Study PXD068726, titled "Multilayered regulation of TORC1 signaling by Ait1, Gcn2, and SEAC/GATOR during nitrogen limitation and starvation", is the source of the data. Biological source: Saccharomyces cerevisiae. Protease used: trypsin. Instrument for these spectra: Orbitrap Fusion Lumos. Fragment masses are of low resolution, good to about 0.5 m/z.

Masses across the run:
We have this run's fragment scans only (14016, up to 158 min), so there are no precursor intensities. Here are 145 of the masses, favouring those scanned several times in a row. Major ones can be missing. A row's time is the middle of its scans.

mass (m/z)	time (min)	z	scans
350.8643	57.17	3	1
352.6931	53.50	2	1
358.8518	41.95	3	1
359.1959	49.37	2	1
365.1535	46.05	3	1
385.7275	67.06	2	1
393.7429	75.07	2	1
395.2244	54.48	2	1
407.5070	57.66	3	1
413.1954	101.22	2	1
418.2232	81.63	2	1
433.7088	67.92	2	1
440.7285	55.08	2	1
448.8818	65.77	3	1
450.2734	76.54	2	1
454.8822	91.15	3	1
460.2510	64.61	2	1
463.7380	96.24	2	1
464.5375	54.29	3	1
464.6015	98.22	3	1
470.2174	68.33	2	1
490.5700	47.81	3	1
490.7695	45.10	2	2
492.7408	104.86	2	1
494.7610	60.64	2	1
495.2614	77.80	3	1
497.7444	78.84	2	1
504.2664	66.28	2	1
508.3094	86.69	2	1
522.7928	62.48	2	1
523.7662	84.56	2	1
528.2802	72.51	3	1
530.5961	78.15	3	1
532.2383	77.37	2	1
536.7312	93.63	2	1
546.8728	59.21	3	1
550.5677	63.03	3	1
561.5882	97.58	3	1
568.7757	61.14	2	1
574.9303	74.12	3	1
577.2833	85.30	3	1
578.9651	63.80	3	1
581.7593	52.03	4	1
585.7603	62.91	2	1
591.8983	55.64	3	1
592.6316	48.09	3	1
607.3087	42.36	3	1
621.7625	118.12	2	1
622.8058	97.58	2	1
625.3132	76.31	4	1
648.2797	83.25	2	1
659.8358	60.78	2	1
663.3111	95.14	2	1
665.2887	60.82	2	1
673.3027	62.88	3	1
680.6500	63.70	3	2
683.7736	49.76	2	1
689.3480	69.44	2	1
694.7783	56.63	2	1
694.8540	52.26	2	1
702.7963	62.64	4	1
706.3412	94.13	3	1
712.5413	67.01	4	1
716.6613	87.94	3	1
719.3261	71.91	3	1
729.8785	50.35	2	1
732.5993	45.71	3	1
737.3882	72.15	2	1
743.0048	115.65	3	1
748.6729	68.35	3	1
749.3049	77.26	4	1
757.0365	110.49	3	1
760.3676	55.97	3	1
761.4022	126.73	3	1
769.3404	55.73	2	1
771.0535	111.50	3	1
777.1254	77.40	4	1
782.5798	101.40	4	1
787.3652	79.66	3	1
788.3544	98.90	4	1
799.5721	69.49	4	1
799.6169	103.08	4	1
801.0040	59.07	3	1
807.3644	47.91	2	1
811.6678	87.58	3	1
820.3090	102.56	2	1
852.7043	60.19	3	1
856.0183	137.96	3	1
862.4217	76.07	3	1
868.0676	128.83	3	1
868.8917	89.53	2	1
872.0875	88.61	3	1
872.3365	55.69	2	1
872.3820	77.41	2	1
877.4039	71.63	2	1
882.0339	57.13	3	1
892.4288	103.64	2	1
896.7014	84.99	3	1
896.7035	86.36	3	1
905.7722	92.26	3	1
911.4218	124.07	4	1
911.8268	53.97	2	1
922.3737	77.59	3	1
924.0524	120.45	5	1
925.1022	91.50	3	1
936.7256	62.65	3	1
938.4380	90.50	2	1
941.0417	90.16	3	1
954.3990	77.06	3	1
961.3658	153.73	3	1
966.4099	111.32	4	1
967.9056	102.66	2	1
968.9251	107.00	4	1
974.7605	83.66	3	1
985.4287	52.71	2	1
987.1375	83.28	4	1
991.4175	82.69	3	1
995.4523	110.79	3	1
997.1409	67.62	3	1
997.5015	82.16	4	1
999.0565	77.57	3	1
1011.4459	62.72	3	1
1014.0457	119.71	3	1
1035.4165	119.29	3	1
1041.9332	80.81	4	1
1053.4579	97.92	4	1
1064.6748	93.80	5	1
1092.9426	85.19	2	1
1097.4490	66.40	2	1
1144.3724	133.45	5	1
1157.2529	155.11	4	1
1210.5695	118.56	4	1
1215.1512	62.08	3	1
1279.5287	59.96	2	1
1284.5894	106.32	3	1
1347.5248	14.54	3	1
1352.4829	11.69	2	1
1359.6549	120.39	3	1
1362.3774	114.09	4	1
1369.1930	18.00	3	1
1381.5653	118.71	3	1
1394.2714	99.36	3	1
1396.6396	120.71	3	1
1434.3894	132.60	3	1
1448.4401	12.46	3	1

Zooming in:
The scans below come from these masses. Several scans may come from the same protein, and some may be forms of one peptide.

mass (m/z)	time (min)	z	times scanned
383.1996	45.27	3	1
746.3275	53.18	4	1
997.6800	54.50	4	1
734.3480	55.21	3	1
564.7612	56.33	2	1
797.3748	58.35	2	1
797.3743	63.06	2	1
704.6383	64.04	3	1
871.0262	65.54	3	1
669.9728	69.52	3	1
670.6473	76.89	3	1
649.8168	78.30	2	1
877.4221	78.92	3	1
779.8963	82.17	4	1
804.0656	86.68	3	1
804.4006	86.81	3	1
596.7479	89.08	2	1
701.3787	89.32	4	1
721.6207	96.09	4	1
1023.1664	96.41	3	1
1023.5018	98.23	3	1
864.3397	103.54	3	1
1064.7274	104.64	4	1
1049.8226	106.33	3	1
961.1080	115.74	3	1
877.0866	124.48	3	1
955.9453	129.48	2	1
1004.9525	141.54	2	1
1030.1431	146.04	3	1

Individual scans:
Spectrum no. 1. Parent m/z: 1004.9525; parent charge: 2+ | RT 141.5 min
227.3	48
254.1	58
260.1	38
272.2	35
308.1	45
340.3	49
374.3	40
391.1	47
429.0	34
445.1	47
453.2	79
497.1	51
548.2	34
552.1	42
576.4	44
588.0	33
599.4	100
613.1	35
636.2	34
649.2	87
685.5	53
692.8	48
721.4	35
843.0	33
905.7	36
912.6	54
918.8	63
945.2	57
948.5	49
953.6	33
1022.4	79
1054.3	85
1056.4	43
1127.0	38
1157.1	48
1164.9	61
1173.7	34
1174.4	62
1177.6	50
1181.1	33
What each peak is: 260.1 is y2 | 272.2 is b3-H3PO4 | 588.0 is y10++ | 599.4 is y5 | 636.2 is b6-H3PO4 | 948.5 is y8 | 1174.4 is y10
Proposed peptide: TS[Phospho]TFC[Carbamidomethyl]GTPEFMAPEILK [doubtful] / TSTFC[Carbamidomethyl]GT[Phospho]PEFMAPEILK [doubtful] / T[Phospho]STFC[Carbamidomethyl]GTPEFMAPEILK [doubtful] / TST[Phospho]FC[Carbamidomethyl]GTPEFMAPEILK [doubtful]
The site of the modification is ambiguous.

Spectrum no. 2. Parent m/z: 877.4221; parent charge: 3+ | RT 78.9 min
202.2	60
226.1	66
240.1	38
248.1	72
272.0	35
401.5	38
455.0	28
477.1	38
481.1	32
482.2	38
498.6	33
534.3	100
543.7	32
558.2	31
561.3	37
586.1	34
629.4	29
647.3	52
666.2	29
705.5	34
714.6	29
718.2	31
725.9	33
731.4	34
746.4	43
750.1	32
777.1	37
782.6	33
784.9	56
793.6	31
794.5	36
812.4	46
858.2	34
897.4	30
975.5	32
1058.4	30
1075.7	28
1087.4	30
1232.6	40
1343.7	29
What each peak is: 248.1 is y2 | 477.1 is y4 | 534.3 is y5 | 629.4 is y6-H2O | 647.3 is y6 | 746.4 is y7 | 793.6 is y14++ | 812.4 is b8-H2O | 975.5 is y9 | 1058.4 is y19++ | 1087.4 is y10-NH3 | 1232.6 is y11 | 1343.7 is y12-NH3
Proposed peptide: TSNVNSNLSQPQQQENDVIGNDTK [fairly confident]

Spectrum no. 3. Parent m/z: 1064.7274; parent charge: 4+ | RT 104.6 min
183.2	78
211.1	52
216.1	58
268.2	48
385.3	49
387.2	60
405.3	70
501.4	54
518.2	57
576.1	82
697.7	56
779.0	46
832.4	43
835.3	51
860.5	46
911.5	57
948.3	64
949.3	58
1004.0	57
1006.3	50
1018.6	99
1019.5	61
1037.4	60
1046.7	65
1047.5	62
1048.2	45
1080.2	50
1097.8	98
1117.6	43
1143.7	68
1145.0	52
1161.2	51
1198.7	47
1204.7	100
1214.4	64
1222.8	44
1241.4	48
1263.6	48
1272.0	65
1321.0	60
What each peak is: 385.3 is b3 | 405.3 is y3 | 518.2 is y4 | 835.3 is b7-H3PO4 | 860.5 is y7 | 1018.6 is y9 | 1019.5 is y9 isotope | 1046.7 is b8 | 1048.2 is b18++ | 1080.2 is b30+++ | 1117.6 is y10 | 1143.7 is b9 | 1204.7 is y11 | 1263.6 is y24++ | 1272.0 is b24-H3PO4++ | 1321.0 is b24++ or y25++
Proposed peptide: IRDS[Phospho]DS[Phospho]VLPNANTADHNNTNSGGEPINSSVASNDIIEEK picked at isotope +1 [leaning]

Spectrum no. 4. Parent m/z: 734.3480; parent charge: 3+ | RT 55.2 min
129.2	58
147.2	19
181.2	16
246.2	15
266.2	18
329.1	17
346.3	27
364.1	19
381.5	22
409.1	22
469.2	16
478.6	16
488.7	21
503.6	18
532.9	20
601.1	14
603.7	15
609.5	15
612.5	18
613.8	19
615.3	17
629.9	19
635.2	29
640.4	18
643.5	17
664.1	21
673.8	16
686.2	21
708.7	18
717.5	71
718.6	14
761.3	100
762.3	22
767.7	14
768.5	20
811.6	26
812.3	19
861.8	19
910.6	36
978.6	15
What each peak is: 346.3 is y3 | 364.1 is b3-H2O | 488.7 is y10++ | 717.5 is y15++ | 761.3 is y8 | 762.3 is y8 isotope | 811.6 is y17++ | 861.8 is y18++ | 910.6 is y19++
Proposed peptide: IST[Phospho]PTSTPTTASSKPSSSGGNR [tentative] / IS[Phospho]TPTSTPTTASSKPSSSGGNR [doubtful]
The site of the modification is ambiguous.

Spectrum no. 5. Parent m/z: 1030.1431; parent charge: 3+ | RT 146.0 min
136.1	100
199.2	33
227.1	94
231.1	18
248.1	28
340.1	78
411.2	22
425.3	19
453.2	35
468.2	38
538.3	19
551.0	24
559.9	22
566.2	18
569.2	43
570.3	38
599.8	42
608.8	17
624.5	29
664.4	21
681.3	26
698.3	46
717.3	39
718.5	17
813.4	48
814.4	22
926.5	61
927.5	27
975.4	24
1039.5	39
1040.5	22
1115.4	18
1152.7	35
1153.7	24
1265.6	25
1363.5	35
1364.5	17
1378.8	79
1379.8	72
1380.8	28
What each peak is: 136.1 is immonium Y | 227.1 is b3++ | 231.1 is y2-NH3 | 248.1 is y2 | 411.2 is y3 | 425.3 is a3 | 453.2 is b3 | 468.2 is y4 | 569.2 is y5 | 608.8 is b10-H2O++ | 681.3 is y6-NH3 | 698.3 is y6 | 717.3 is b6-H3PO4 | 718.5 is b6-H3PO4 isotope | 813.4 is y7 | 814.4 is y7 isotope | 926.5 is y8 | 927.5 is y8 isotope | 975.4 is b7 | 1039.5 is y9 | 1040.5 is y9 isotope | 1115.4 is b9-H2O | 1152.7 is y10 | 1153.7 is y10 isotope | 1265.6 is b11-H3PO4 | 1363.5 is b11 | 1364.5 is b11 isotope | 1378.8 is y12 | 1379.8 is y12 isotope
Proposed peptide: DRT[Phospho]NTFC[Carbamidomethyl]GTTEYLAPELLLDETGYTK [tentative] / DRTNT[Phospho]FC[Carbamidomethyl]GTTEYLAPELLLDETGYTK [doubtful]
The site of the modification is ambiguous.

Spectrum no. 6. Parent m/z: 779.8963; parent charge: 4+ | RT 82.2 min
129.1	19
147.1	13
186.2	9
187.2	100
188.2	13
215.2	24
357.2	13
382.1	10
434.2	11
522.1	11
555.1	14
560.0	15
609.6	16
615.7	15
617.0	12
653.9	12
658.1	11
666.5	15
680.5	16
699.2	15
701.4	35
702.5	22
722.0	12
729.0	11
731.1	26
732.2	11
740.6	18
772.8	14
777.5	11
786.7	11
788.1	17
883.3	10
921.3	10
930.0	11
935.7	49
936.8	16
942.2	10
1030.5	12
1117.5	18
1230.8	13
What each peak is: 129.1 is y1-H2O | 147.1 is y1 | 187.2 is a2 | 215.2 is b2 | 434.2 is y4 | 680.5 is y13++ | 701.4 is y7 | 935.7 is y27-H3PO4+++ or b17-NH3++ | 1030.5 is y10 | 1117.5 is y11 | 1230.8 is y12
Proposed peptide: TIAS[Phospho]PQRPLSGQNVNNELSNSKPAVSAEK [leaning] / TIASPQRPLS[Phospho]GQNVNNELSNSKPAVSAEK [doubtful]
The site of the modification is ambiguous.

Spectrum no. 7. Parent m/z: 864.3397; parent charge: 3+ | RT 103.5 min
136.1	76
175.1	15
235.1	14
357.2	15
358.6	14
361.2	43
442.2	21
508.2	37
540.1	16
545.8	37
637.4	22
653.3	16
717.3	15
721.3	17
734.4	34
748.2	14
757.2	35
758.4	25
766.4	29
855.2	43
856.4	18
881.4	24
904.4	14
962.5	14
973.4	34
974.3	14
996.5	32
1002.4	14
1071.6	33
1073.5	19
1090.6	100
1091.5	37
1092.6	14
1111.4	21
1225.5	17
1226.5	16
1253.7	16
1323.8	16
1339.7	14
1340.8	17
What each peak is: 136.1 is immonium Y | 175.1 is y1 | 361.2 is y3 | 442.2 is b4-H3PO4 | 508.2 is y4 | 540.1 is b4 | 637.4 is y5 | 653.3 is b5 | 766.4 is y6 | 855.2 is b7 | 856.4 is b7 isotope | 881.4 is y7 | 904.4 is b8-H3PO4 or b15-H2O++ | 996.5 is y8 | 1002.4 is b8 | 1111.4 is y9 | 1225.5 is y10 | 1226.5 is y10 isotope
Proposed peptide: RTS[Phospho]DLSDFSYNNDDDEEFGER [tentative] / RT[Phospho]SDLSDFSYNNDDDEEFGER [tentative]
The site of the modification is ambiguous.

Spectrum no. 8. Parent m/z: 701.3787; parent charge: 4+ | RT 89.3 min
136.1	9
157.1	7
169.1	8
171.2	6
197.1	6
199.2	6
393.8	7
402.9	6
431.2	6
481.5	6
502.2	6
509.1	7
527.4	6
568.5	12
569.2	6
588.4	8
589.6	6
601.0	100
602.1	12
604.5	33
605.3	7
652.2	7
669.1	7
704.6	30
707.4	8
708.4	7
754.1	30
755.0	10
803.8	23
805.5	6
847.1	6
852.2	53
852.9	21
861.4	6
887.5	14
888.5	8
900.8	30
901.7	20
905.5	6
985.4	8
What each peak is: 157.1 is y1-H2O | 171.2 is a2 | 199.2 is b2 | 402.9 is b8-H3PO4++ | 527.4 is b5 | 568.5 is y16+++ or y5-H2O | 601.0 is y17+++ | 604.5 is y11++ | 669.1 is y12++ | 704.6 is y13++ | 707.4 is b7-H3PO4 | 754.1 is y14++ | 803.8 is y15++ | 805.5 is b7 | 847.1 is b16++ | 852.2 is y16++ | 900.8 is y17++ | 905.5 is b9-H3PO4 | 985.4 is b9-H2O
Proposed peptide: TPARTPT[Phospho]PTPPVVAEPAISPRPVSQR [leaning] / TPARTPTPT[Phospho]PPVVAEPAISPRPVSQR [doubtful]
The site of the modification is ambiguous.

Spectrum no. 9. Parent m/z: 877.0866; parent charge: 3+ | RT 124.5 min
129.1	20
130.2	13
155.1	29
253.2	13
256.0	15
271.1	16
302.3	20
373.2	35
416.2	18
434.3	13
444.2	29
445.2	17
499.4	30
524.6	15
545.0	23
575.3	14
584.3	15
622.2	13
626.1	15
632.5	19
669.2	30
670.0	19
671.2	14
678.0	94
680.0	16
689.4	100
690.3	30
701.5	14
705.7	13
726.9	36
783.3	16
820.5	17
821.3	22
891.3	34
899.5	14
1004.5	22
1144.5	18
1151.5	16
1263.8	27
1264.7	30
What each peak is: 129.1 is y1-H2O | 271.1 is b3-H3PO4 | 584.3 is b11++ or y12++ | 632.5 is y13++ | 689.4 is y7 | 690.3 is y7 isotope | 820.5 is y8 | 821.3 is b17-H3PO4++ | 891.3 is y9 | 1263.8 is y13
Proposed peptide: NS[Phospho]SVGKIDLGDTVPGFAAMPESAASK [tentative] / NSS[Phospho]VGKIDLGDTVPGFAAMPESAASK [doubtful] / NSSVGKIDLGDT[Phospho]VPGFAAMPESAASK [doubtful]
The site of the modification is ambiguous.

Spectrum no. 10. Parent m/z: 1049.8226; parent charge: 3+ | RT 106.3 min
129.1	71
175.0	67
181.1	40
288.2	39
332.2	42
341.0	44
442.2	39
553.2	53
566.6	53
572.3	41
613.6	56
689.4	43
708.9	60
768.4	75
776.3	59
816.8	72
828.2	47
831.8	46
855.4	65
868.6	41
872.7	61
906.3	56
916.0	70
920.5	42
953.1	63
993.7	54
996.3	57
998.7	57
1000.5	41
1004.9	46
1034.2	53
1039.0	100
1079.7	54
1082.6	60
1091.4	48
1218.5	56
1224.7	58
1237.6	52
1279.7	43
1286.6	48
What each peak is: 175.0 is y1 | 288.2 is y2 | 768.4 is y7 | 828.2 is y16++ or y25-H3PO4+++ | 855.4 is y8 | 920.5 is y18++ | 1079.7 is y10 | 1279.7 is y12
Proposed peptide: LSSLS[Phospho]ASTSNIS[Phospho]PSTSSTSISHSPTPANLR [doubtful] / LS[Phospho]SLSASTSNIS[Phospho]PSTSSTSISHSPTPANLR [doubtful] / LSS[Phospho]LSASTSNIS[Phospho]PSTSSTSISHSPTPANLR [doubtful] / LSSLSAS[Phospho]TSNIS[Phospho]PSTSSTSISHSPTPANLR [doubtful]
The site of the modification is ambiguous.

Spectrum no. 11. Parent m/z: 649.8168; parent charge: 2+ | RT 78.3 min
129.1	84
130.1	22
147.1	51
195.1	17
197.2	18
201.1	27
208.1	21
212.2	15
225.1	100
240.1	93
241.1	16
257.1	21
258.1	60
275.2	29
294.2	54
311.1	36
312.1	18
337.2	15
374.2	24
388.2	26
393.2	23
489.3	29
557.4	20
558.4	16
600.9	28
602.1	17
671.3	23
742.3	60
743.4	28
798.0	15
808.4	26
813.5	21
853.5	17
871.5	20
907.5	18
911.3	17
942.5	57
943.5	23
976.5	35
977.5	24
What each peak is: 129.1 is y1-H2O | 147.1 is y1 | 197.2 is a2 | 225.1 is b2 | 257.1 is y2-H2O | 258.1 is y2-NH3 | 275.2 is y2 | 294.2 is b3-H3PO4 | 374.2 is b3-H2O | 388.2 is y3 | 393.2 is b4-H3PO4 | 557.4 is y10-H3PO4++ | 600.9 is p-H3PO4++ | 808.4 is y7 | 813.5 is b8-H3PO4 | 907.5 is y8 | 911.3 is b8 | 976.5 is y9-H3PO4 | 977.5 is y9-H3PO4 isotope
Proposed peptide: SHS[Phospho]VSYGLLQK [fairly confident]

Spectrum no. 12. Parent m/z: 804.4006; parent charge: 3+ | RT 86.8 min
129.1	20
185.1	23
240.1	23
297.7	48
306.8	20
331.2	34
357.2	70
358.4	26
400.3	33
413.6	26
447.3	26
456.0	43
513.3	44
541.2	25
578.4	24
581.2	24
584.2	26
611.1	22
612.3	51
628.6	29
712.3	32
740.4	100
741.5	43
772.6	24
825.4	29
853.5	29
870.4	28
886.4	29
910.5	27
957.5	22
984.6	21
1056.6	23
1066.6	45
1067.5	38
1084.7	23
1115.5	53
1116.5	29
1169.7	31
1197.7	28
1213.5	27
What each peak is: 129.1 is a1 or y1-H2O | 240.1 is b2-H2O | 306.8 is b6++ | 331.2 is y3 | 357.2 is b3 | 400.3 is y4-H3PO4 | 456.0 is b9++ | 513.3 is y5-H3PO4 | 541.2 is b5 | 612.3 is b6 | 740.4 is b7 | 741.5 is b7 isotope | 825.4 is a8 | 853.5 is b8 | 870.4 is y8 | 886.4 is y9-H3PO4 or y19-H3PO4++ | 910.5 is b9 | 957.5 is y10-H3PO4 | 984.6 is y9 | 1056.6 is a11 | 1066.6 is b11-H2O | 1067.5 is b11-H2O isotope | 1084.7 is b11 | 1115.5 is y12-H3PO4 | 1116.5 is y12-H3PO4 isotope | 1197.7 is b12 | 1213.5 is y12
Proposed peptide: RTVPSAQLGSSIGTANGSDLS[Phospho]PSK picked at isotope +1 [confident]

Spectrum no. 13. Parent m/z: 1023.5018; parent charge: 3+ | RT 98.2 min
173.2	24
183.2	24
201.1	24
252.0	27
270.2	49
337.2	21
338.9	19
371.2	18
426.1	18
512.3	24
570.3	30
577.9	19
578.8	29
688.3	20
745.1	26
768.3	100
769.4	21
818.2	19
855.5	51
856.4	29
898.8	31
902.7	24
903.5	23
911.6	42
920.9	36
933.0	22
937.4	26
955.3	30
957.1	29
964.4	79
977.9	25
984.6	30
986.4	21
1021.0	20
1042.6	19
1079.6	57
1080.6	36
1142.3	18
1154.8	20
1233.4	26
What each peak is: 173.2 is a2 | 183.2 is b2-H2O | 201.1 is b2 | 270.2 is b3-H3PO4 or y2-H2O | 570.3 is y5 | 768.3 is y7 | 769.4 is y7 isotope | 855.5 is y8 | 856.4 is y8 isotope | 911.6 is y18-H2O++ | 920.9 is y18++ | 964.4 is y19++ | 986.4 is b20-H2O++ or b20-NH3++ | 1079.6 is y10 | 1080.6 is y10 isotope
Proposed peptide: LSS[Phospho]LSASTSNISPSTSSTSISHSPTPANLR picked at isotope +1 [tentative] / LS[Phospho]SLSASTSNISPSTSSTSISHSPTPANLR picked at isotope +1 [doubtful] / LSSLSASTSNIS[Phospho]PSTSSTSISHSPTPANLR picked at isotope +1 [doubtful] / LSSLS[Phospho]ASTSNISPSTSSTSISHSPTPANLR picked at isotope +1 [doubtful]
The site of the modification is ambiguous.

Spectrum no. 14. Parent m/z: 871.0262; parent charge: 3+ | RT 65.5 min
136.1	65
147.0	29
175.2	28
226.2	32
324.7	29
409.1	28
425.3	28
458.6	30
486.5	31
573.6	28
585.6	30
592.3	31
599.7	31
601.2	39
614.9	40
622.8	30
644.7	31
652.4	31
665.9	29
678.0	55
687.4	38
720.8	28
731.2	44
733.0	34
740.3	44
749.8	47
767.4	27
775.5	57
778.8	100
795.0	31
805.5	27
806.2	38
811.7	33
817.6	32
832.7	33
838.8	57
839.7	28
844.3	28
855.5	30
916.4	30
What each peak is: 175.2 is y1 | 226.2 is a2 | 425.3 is y3 | 458.6 is y7++ | 665.9 is b12++ | 775.5 is b20+++ | 838.8 is p-H3PO4+++ | 916.4 is y7
Proposed peptide: RPVAS[Phospho]SAGS[Phospho]ENNDHLDDM[Oxidation]NHLR [tentative] / RPVASS[Phospho]AGS[Phospho]ENNDHLDDM[Oxidation]NHLR [doubtful] / RPVAS[Phospho]S[Phospho]AGSENNDHLDDM[Oxidation]NHLR [doubtful]
The site of the modification is ambiguous.

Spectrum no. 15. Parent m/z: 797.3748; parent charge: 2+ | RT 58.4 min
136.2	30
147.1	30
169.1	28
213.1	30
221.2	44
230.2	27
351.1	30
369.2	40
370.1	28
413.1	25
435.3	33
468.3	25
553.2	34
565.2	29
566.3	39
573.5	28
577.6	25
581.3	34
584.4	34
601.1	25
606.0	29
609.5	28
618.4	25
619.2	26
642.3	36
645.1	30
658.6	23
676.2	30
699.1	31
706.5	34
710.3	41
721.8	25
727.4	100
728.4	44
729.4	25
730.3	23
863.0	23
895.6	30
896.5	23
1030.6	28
What each peak is: 147.1 is y1 | 213.1 is b2-NH3 | 230.2 is b2 | 369.2 is a3 | 413.1 is b4-H3PO4 | 581.3 is b5-NH3 | 699.1 is b6 | 727.4 is y6 | 728.4 is y6 isotope | 895.6 is y8
Proposed peptide: QTS[Phospho]NSTPAPQNQIK [tentative] / QTSNS[Phospho]TPAPQNQIK [doubtful] / QTSNST[Phospho]PAPQNQIK [doubtful]
The site of the modification is ambiguous.

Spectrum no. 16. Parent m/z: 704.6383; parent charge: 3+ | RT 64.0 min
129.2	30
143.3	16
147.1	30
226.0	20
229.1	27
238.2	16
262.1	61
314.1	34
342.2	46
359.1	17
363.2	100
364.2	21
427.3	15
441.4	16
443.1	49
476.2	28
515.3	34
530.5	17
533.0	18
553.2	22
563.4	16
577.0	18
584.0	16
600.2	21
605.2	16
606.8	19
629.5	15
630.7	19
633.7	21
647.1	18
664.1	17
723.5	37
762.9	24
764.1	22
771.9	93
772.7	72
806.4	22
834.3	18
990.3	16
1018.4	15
What each peak is: 262.1 is y2 | 342.2 is a3 | 359.1 is b4-H3PO4 | 427.3 is y6++ | 515.3 is y12+++ | 630.7 is b11++ | 723.5 is y11++ | 762.9 is y12-H2O++ | 771.9 is y12++ | 990.3 is y7
Proposed peptide: S[Phospho]TTSLPPENDHYYQHSR [tentative] / STTS[Phospho]LPPENDHYYQHSR [doubtful] / ST[Phospho]TSLPPENDHYYQHSR [doubtful] / STT[Phospho]SLPPENDHYYQHSR [doubtful]
The site of the modification is ambiguous.

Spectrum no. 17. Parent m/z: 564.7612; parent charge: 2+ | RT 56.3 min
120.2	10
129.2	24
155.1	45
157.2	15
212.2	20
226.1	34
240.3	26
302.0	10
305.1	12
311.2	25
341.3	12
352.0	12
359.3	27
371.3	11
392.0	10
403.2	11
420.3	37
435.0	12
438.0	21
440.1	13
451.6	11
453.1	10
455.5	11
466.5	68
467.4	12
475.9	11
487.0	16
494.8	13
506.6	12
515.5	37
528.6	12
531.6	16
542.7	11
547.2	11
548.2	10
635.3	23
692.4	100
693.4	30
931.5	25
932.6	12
What each peak is: 129.2 is a2 | 157.2 is b2 | 226.1 is b3-H3PO4 | 403.2 is y4-NH3 or y8++ | 420.3 is y4 | 438.0 is y9-H3PO4++ | 466.5 is y10-H3PO4++ | 487.0 is y9++ | 635.3 is y6 | 692.4 is y7 | 693.4 is y7 isotope | 931.5 is y10-H3PO4 | 932.6 is y10-H3PO4 isotope
Proposed peptide: VGS[Phospho]IGSQSASR [confident]

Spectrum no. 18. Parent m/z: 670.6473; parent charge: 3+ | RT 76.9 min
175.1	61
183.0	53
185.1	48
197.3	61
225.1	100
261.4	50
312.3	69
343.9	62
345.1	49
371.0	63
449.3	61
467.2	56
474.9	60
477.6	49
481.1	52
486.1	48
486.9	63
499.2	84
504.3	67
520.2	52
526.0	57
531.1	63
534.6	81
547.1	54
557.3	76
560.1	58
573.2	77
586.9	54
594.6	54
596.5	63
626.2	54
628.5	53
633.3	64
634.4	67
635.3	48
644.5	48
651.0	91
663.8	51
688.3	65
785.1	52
What each peak is: 225.1 is b2 | 312.3 is b3 | 504.3 is y4 | 644.5 is y11++ | 688.3 is y6
Proposed peptide: SHSPISNFGDLS[Phospho]PSSNRK [tentative]

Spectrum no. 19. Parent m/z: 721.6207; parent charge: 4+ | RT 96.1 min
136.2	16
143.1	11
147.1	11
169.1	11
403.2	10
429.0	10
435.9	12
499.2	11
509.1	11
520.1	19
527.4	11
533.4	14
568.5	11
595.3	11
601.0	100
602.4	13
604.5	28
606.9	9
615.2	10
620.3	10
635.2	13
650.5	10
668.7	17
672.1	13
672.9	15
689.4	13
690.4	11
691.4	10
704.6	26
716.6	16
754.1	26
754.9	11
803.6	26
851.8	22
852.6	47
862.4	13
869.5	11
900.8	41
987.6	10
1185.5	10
What each peak is: 403.2 is b7++ or b8-H3PO4++ | 499.2 is a5 | 527.4 is b5 | 568.5 is y16+++ | 601.0 is y17+++ | 604.5 is y11++ | 704.6 is y13++ | 754.1 is y14++ | 803.6 is y15++ | 900.8 is y17++
Proposed peptide: TPARTPT[Phospho]PT[Phospho]PPVVAEPAISPRPVSQR picked at isotope +1 [leaning]

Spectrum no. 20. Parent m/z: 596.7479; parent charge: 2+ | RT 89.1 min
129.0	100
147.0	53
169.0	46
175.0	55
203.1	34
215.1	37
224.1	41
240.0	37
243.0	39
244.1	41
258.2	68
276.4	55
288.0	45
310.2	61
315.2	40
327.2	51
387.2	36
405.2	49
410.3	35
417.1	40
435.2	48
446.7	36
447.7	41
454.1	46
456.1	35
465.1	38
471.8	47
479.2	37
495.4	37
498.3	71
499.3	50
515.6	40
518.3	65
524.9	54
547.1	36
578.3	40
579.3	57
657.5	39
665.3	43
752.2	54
What each peak is: 147.0 is y1 | 175.0 is a2 | 203.1 is b2 | 405.2 is y3 | 518.3 is y4 | 665.3 is y5 | 752.2 is y6
Proposed peptide: SDS[Phospho]ASFLEEK [fairly confident] / S[Phospho]DSASFLEEK [doubtful]
The site of the modification is ambiguous.

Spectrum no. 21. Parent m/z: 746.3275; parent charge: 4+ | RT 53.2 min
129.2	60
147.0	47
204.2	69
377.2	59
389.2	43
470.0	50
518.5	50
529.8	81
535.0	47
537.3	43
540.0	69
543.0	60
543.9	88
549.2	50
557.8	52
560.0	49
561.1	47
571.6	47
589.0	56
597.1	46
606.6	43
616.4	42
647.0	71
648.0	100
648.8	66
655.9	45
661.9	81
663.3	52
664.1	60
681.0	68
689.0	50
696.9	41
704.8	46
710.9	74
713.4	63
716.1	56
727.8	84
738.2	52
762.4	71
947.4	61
What each peak is: 147.0 is y1 | 204.2 is y2 | 377.2 is b4-H3PO4 | 655.9 is b12++ | 716.1 is y13++ | 762.4 is y7 | 947.4 is y9
Proposed peptide: HAS[Phospho]VSHNSQGPQNQPEQEGQSDQDIGK [tentative] / HASVS[Phospho]HNSQGPQNQPEQEGQSDQDIGK [doubtful] / HASVSHNS[Phospho]QGPQNQPEQEGQSDQDIGK [doubtful]
The site of the modification is ambiguous.

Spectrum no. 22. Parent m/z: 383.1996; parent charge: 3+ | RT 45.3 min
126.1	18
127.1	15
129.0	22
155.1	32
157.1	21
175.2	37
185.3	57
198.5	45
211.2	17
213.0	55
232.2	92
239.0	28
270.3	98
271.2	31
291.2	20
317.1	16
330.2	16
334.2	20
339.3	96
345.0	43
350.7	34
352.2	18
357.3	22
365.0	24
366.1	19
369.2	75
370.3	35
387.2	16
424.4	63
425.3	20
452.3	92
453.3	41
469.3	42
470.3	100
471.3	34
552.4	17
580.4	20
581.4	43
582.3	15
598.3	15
What each peak is: 175.2 is y1 | 185.3 is y3++ | 232.2 is y2 | 270.3 is b2 | 350.7 is p-H3PO4+++ | 352.2 is y3-NH3 | 357.3 is b3 | 369.2 is y3 | 387.2 is y6-H2O++ | 470.3 is b4 | 471.3 is b4 isotope | 580.4 is b5-H2O or y5-H3PO4 | 598.3 is b5
Proposed peptide: RISLQT[Phospho]HGR [tentative] / RIS[Phospho]LQTHGR [tentative]
The site of the modification is ambiguous.

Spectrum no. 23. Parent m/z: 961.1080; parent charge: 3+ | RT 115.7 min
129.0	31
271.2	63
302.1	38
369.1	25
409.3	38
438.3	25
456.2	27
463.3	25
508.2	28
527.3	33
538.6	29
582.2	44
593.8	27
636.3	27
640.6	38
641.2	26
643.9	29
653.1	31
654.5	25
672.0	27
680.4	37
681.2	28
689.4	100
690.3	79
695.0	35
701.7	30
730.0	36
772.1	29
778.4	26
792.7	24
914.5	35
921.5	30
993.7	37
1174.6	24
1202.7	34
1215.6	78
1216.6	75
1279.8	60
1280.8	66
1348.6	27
What each peak is: 129.0 is a1 or y1-H2O | 271.2 is b2 | 438.3 is b3 | 463.3 is y5 | 640.6 is y13++ | 653.1 is b12-H3PO4++ | 689.4 is y7 | 701.7 is b12++ | 1279.8 is y13
Proposed peptide: RNS[Phospho]S[Phospho]VGKIDLGDTVPGFAAM[Oxidation]PESAASK [leaning]

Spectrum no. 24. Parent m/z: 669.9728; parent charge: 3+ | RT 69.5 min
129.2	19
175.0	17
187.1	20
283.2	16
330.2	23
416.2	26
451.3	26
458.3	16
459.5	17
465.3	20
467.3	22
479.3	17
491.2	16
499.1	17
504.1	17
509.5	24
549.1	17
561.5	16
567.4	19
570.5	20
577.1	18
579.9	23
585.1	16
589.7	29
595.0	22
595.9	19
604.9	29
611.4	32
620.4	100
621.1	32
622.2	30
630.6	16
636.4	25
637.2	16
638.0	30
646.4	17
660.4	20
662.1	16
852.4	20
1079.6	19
What each peak is: 416.2 is b8-H3PO4++ | 465.3 is b8++ | 620.4 is b12-H2O++ | 638.0 is y5 | 852.4 is y7 | 1079.6 is y10
Proposed peptide: RGT[Phospho]GKGEYGGITLDESC[Carbamidomethyl]K [tentative] / RGTGKGEY[Phospho]GGITLDESC[Carbamidomethyl]K [doubtful]
The site of the modification is ambiguous.

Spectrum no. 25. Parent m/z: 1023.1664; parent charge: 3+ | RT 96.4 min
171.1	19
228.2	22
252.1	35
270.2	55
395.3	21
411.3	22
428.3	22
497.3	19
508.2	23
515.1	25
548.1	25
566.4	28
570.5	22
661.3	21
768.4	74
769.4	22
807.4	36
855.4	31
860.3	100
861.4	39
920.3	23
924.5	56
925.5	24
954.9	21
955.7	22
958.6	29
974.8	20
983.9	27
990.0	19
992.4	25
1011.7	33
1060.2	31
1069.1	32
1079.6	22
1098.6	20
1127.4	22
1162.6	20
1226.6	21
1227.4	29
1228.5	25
What each peak is: 270.2 is y2-H2O | 428.3 is y8++ | 768.4 is y7 | 769.4 is y7 isotope | 855.4 is y8 | 920.3 is y18++ | 954.9 is y19-H3PO4++ | 990.0 is b21-H3PO4++ | 992.4 is y9 | 1011.7 is y20-H3PO4++ | 1060.2 is y20++ | 1079.6 is y10 | 1162.6 is y23-H3PO4++
Proposed peptide: LSSLSASTSNIS[Phospho]PSTSSTSISHSPTPANLR [tentative] / LSS[Phospho]LSASTSNISPSTSSTSISHSPTPANLR [doubtful]
The site of the modification is ambiguous.

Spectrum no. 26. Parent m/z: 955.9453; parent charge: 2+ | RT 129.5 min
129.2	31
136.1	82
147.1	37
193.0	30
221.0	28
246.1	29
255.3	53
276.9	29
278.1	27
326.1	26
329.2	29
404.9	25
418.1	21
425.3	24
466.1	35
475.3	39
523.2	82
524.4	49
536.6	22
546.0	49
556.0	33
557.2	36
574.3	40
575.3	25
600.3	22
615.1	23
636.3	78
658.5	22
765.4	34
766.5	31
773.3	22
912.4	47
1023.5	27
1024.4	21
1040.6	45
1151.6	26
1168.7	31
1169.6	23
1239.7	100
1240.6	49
What each peak is: 136.1 is immonium Y | 147.1 is y1 | 193.0 is a2 | 221.0 is b2 | 246.1 is y2 | 466.1 is y4 | 523.2 is y5 | 574.3 is b6-H3PO4 | 636.3 is y6 | 765.4 is y7 | 773.3 is b8-H3PO4 | 912.4 is y8 | 1023.5 is y9-NH3 | 1024.4 is y9-NH3 isotope | 1040.6 is y9 | 1151.6 is y10-NH3 | 1168.7 is y10 | 1169.6 is y10 isotope | 1239.7 is y11 | 1240.6 is y11 isotope
Proposed peptide: GYGS[Phospho]QVAQQFEIGGYVK [confident]

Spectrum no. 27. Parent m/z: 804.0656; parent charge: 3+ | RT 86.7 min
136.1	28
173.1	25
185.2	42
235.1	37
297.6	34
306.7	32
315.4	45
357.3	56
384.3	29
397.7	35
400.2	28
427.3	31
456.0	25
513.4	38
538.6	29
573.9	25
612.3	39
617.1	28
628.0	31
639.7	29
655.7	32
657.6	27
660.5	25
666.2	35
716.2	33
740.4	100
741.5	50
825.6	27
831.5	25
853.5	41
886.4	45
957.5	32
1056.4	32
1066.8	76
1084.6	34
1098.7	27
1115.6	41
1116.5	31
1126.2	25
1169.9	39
What each peak is: 357.3 is b3 | 400.2 is y4-H3PO4 | 427.3 is b8++ | 456.0 is b9++ | 612.3 is b6 | 628.0 is b13++ | 740.4 is b7 | 741.5 is b7 isotope | 825.6 is a8 | 853.5 is b8 | 886.4 is y9-H3PO4 or y19-H3PO4++ | 1084.6 is b11
Proposed peptide: RTVPSAQLGSSIGTANGSDLS[Phospho]PSK [leaning] / RTVPSAQLGSSIGTANGSDLSPS[Phospho]K [doubtful]
The site of the modification is ambiguous.

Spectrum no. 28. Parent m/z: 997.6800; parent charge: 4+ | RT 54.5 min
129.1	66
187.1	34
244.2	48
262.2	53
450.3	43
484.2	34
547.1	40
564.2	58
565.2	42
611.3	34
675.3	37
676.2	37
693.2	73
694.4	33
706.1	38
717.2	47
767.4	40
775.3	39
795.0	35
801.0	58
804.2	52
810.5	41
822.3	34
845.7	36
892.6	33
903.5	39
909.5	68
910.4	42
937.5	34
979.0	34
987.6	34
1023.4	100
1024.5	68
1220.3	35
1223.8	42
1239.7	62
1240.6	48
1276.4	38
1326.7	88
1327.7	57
What each peak is: 129.1 is y1-H2O | 187.1 is b2 | 262.2 is y2 | 450.3 is y4 | 564.2 is y5 | 693.2 is y6 | 767.4 is b14++ | 775.3 is b7 | 822.3 is y7 | 903.5 is b8 | 909.5 is y8 | 910.4 is y8 isotope
Proposed peptide: VSTKDDEQSNEDNATANNQKDENISSEN[Deamidated]SEENTSDK [doubtful] / VSTKDDEQSNEDNATANNQKDEN[Deamidated]ISSENSEENTSDK [doubtful] / VSTKDDEQSNEDNATANN[Deamidated]QKDENISSENSEENTSDK [doubtful] / VSTKDDEQSNEDNATAN[Deamidated]NQKDENISSENSEENTSDK [doubtful]
The site of the modification is ambiguous.

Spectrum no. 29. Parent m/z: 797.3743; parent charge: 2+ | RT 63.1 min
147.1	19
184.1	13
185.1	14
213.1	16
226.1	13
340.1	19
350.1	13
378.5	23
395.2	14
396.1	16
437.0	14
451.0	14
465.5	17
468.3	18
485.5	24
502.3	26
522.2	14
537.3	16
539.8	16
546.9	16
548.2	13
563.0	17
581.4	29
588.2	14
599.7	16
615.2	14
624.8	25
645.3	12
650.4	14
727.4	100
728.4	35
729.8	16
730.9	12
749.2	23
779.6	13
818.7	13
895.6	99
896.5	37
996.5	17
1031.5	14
What each peak is: 147.1 is y1 | 213.1 is b2-NH3 | 502.3 is y4 | 727.4 is y6 | 728.4 is y6 isotope | 895.6 is y8 | 896.5 is y8 isotope | 996.5 is y9
Proposed peptide: QTS[Phospho]NSTPAPQNQIK [tentative] / QTSNS[Phospho]TPAPQNQIK [doubtful] / QT[Phospho]SNSTPAPQNQIK [doubtful] / QTSNST[Phospho]PAPQNQIK [doubtful]
The site of the modification is ambiguous.

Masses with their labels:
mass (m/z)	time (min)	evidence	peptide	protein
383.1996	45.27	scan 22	RISLQT[Phospho]HGR (site uncertain)	PKC1
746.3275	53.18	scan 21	HAS[Phospho]VSHNSQGPQNQPEQEGQSDQDIGK (site uncertain)	ATG13
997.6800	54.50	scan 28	VSTKDDEQSNEDNATANNQKDENISSEN[Deamidated]SEENTSDK (only a guess)	MIA40, if the peptide is right
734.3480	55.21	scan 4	IST[Phospho]PTSTPTTASSKPSSSGGNR (site uncertain)	HER1
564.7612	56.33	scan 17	VGS[Phospho]IGSQSASR	ATG13
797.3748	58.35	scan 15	QTS[Phospho]NSTPAPQNQIK (site uncertain)	SCS2
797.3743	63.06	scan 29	QTS[Phospho]NSTPAPQNQIK (site uncertain)	SCS2
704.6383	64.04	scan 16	S[Phospho]TTSLPPENDHYYQHSR (site uncertain)	MSS4
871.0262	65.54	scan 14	RPVAS[Phospho]SAGS[Phospho]ENNDHLDDM[Oxidation]NHLR (site uncertain)	IVY1
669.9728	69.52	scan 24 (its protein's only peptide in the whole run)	RGT[Phospho]GKGEYGGITLDESC[Carbamidomethyl]K (only a guess)	PAM16, if the peptide is right (rests on one peptide)
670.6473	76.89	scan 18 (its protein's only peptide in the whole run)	SHSPISNFGDLS[Phospho]PSSNRK (only a guess)	HAL9, if the peptide is right (rests on one peptide)
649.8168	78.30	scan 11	SHS[Phospho]VSYGLLQK	HER1
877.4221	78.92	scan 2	TSNVNSNLSQPQQQENDVIGNDTK	RSC4
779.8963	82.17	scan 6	TIAS[Phospho]PQRPLSGQNVNNELSNSKPAVSAEK (site uncertain)	HER1
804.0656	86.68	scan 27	RTVPSAQLGSSIGTANGSDLS[Phospho]PSK (site uncertain)	PKC1
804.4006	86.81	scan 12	RTVPSAQLGSSIGTANGSDLS[Phospho]PSK picked at isotope +1	PKC1
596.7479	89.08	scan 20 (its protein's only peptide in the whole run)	SDS[Phospho]ASFLEEK (site uncertain)	HEK2 (rests on one peptide)
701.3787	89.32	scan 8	TPARTPT[Phospho]PTPPVVAEPAISPRPVSQR (site uncertain)	SLA2
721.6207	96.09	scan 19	TPARTPT[Phospho]PT[Phospho]PPVVAEPAISPRPVSQR picked at isotope +1 (uncertain)	SLA2, if the peptide is right
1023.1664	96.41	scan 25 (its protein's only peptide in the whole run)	LSSLSASTSNIS[Phospho]PSTSSTSISHSPTPANLR (uncertain)	LDB19, if the peptide is right (rests on one peptide)
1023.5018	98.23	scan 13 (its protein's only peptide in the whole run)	LSS[Phospho]LSASTSNISPSTSSTSISHSPTPANLR picked at isotope +1 (only a guess)	LDB19, if the peptide is right (rests on one peptide)
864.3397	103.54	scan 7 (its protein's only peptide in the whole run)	RTS[Phospho]DLSDFSYNNDDDEEFGER (site uncertain)	FPS1 (rests on one peptide)
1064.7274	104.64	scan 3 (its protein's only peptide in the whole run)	IRDS[Phospho]DS[Phospho]VLPNANTADHNNTNSGGEPINSSVASNDIIEEK picked at isotope +1 (uncertain)	MID2, if the peptide is right (rests on one peptide)
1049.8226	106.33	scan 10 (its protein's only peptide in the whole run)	LSSLS[Phospho]ASTSNIS[Phospho]PSTSSTSISHSPTPANLR (only a guess)	LDB19, if the peptide is right (rests on one peptide)
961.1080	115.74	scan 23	RNS[Phospho]S[Phospho]VGKIDLGDTVPGFAAM[Oxidation]PESAASK (uncertain)	LAG1, if the peptide is right
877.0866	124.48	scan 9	NS[Phospho]SVGKIDLGDTVPGFAAMPESAASK (site uncertain)	LAG1
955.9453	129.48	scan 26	GYGS[Phospho]QVAQQFEIGGYVK	RFA2
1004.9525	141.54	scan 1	TS[Phospho]TFC[Carbamidomethyl]GTPEFMAPEILK (site uncertain)	PKC1
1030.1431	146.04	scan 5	DRT[Phospho]NTFC[Carbamidomethyl]GTTEYLAPELLLDETGYTK (site uncertain)	SCH9

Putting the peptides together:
- Scans 1, 12, 22 and 27: 3 peptides of Protein kinase C-like 1 (PKC1, P24583). These scans cover residues 557-580, 621-629 and 981-997 of its 1151 residues.
- Scans 4, 6 and 11: 3 peptides of HMG2-induced ER-remodeling protein 1 (HER1, Q12276). These scans cover residues 58-86, 100-110 and 213-234 of its 1246 residues.
- Scans 17 and 21: 2 peptides of Autophagy-related protein 13 (ATG13, Q06628). These scans cover residues 278-304 and 377-387 of its 738 residues.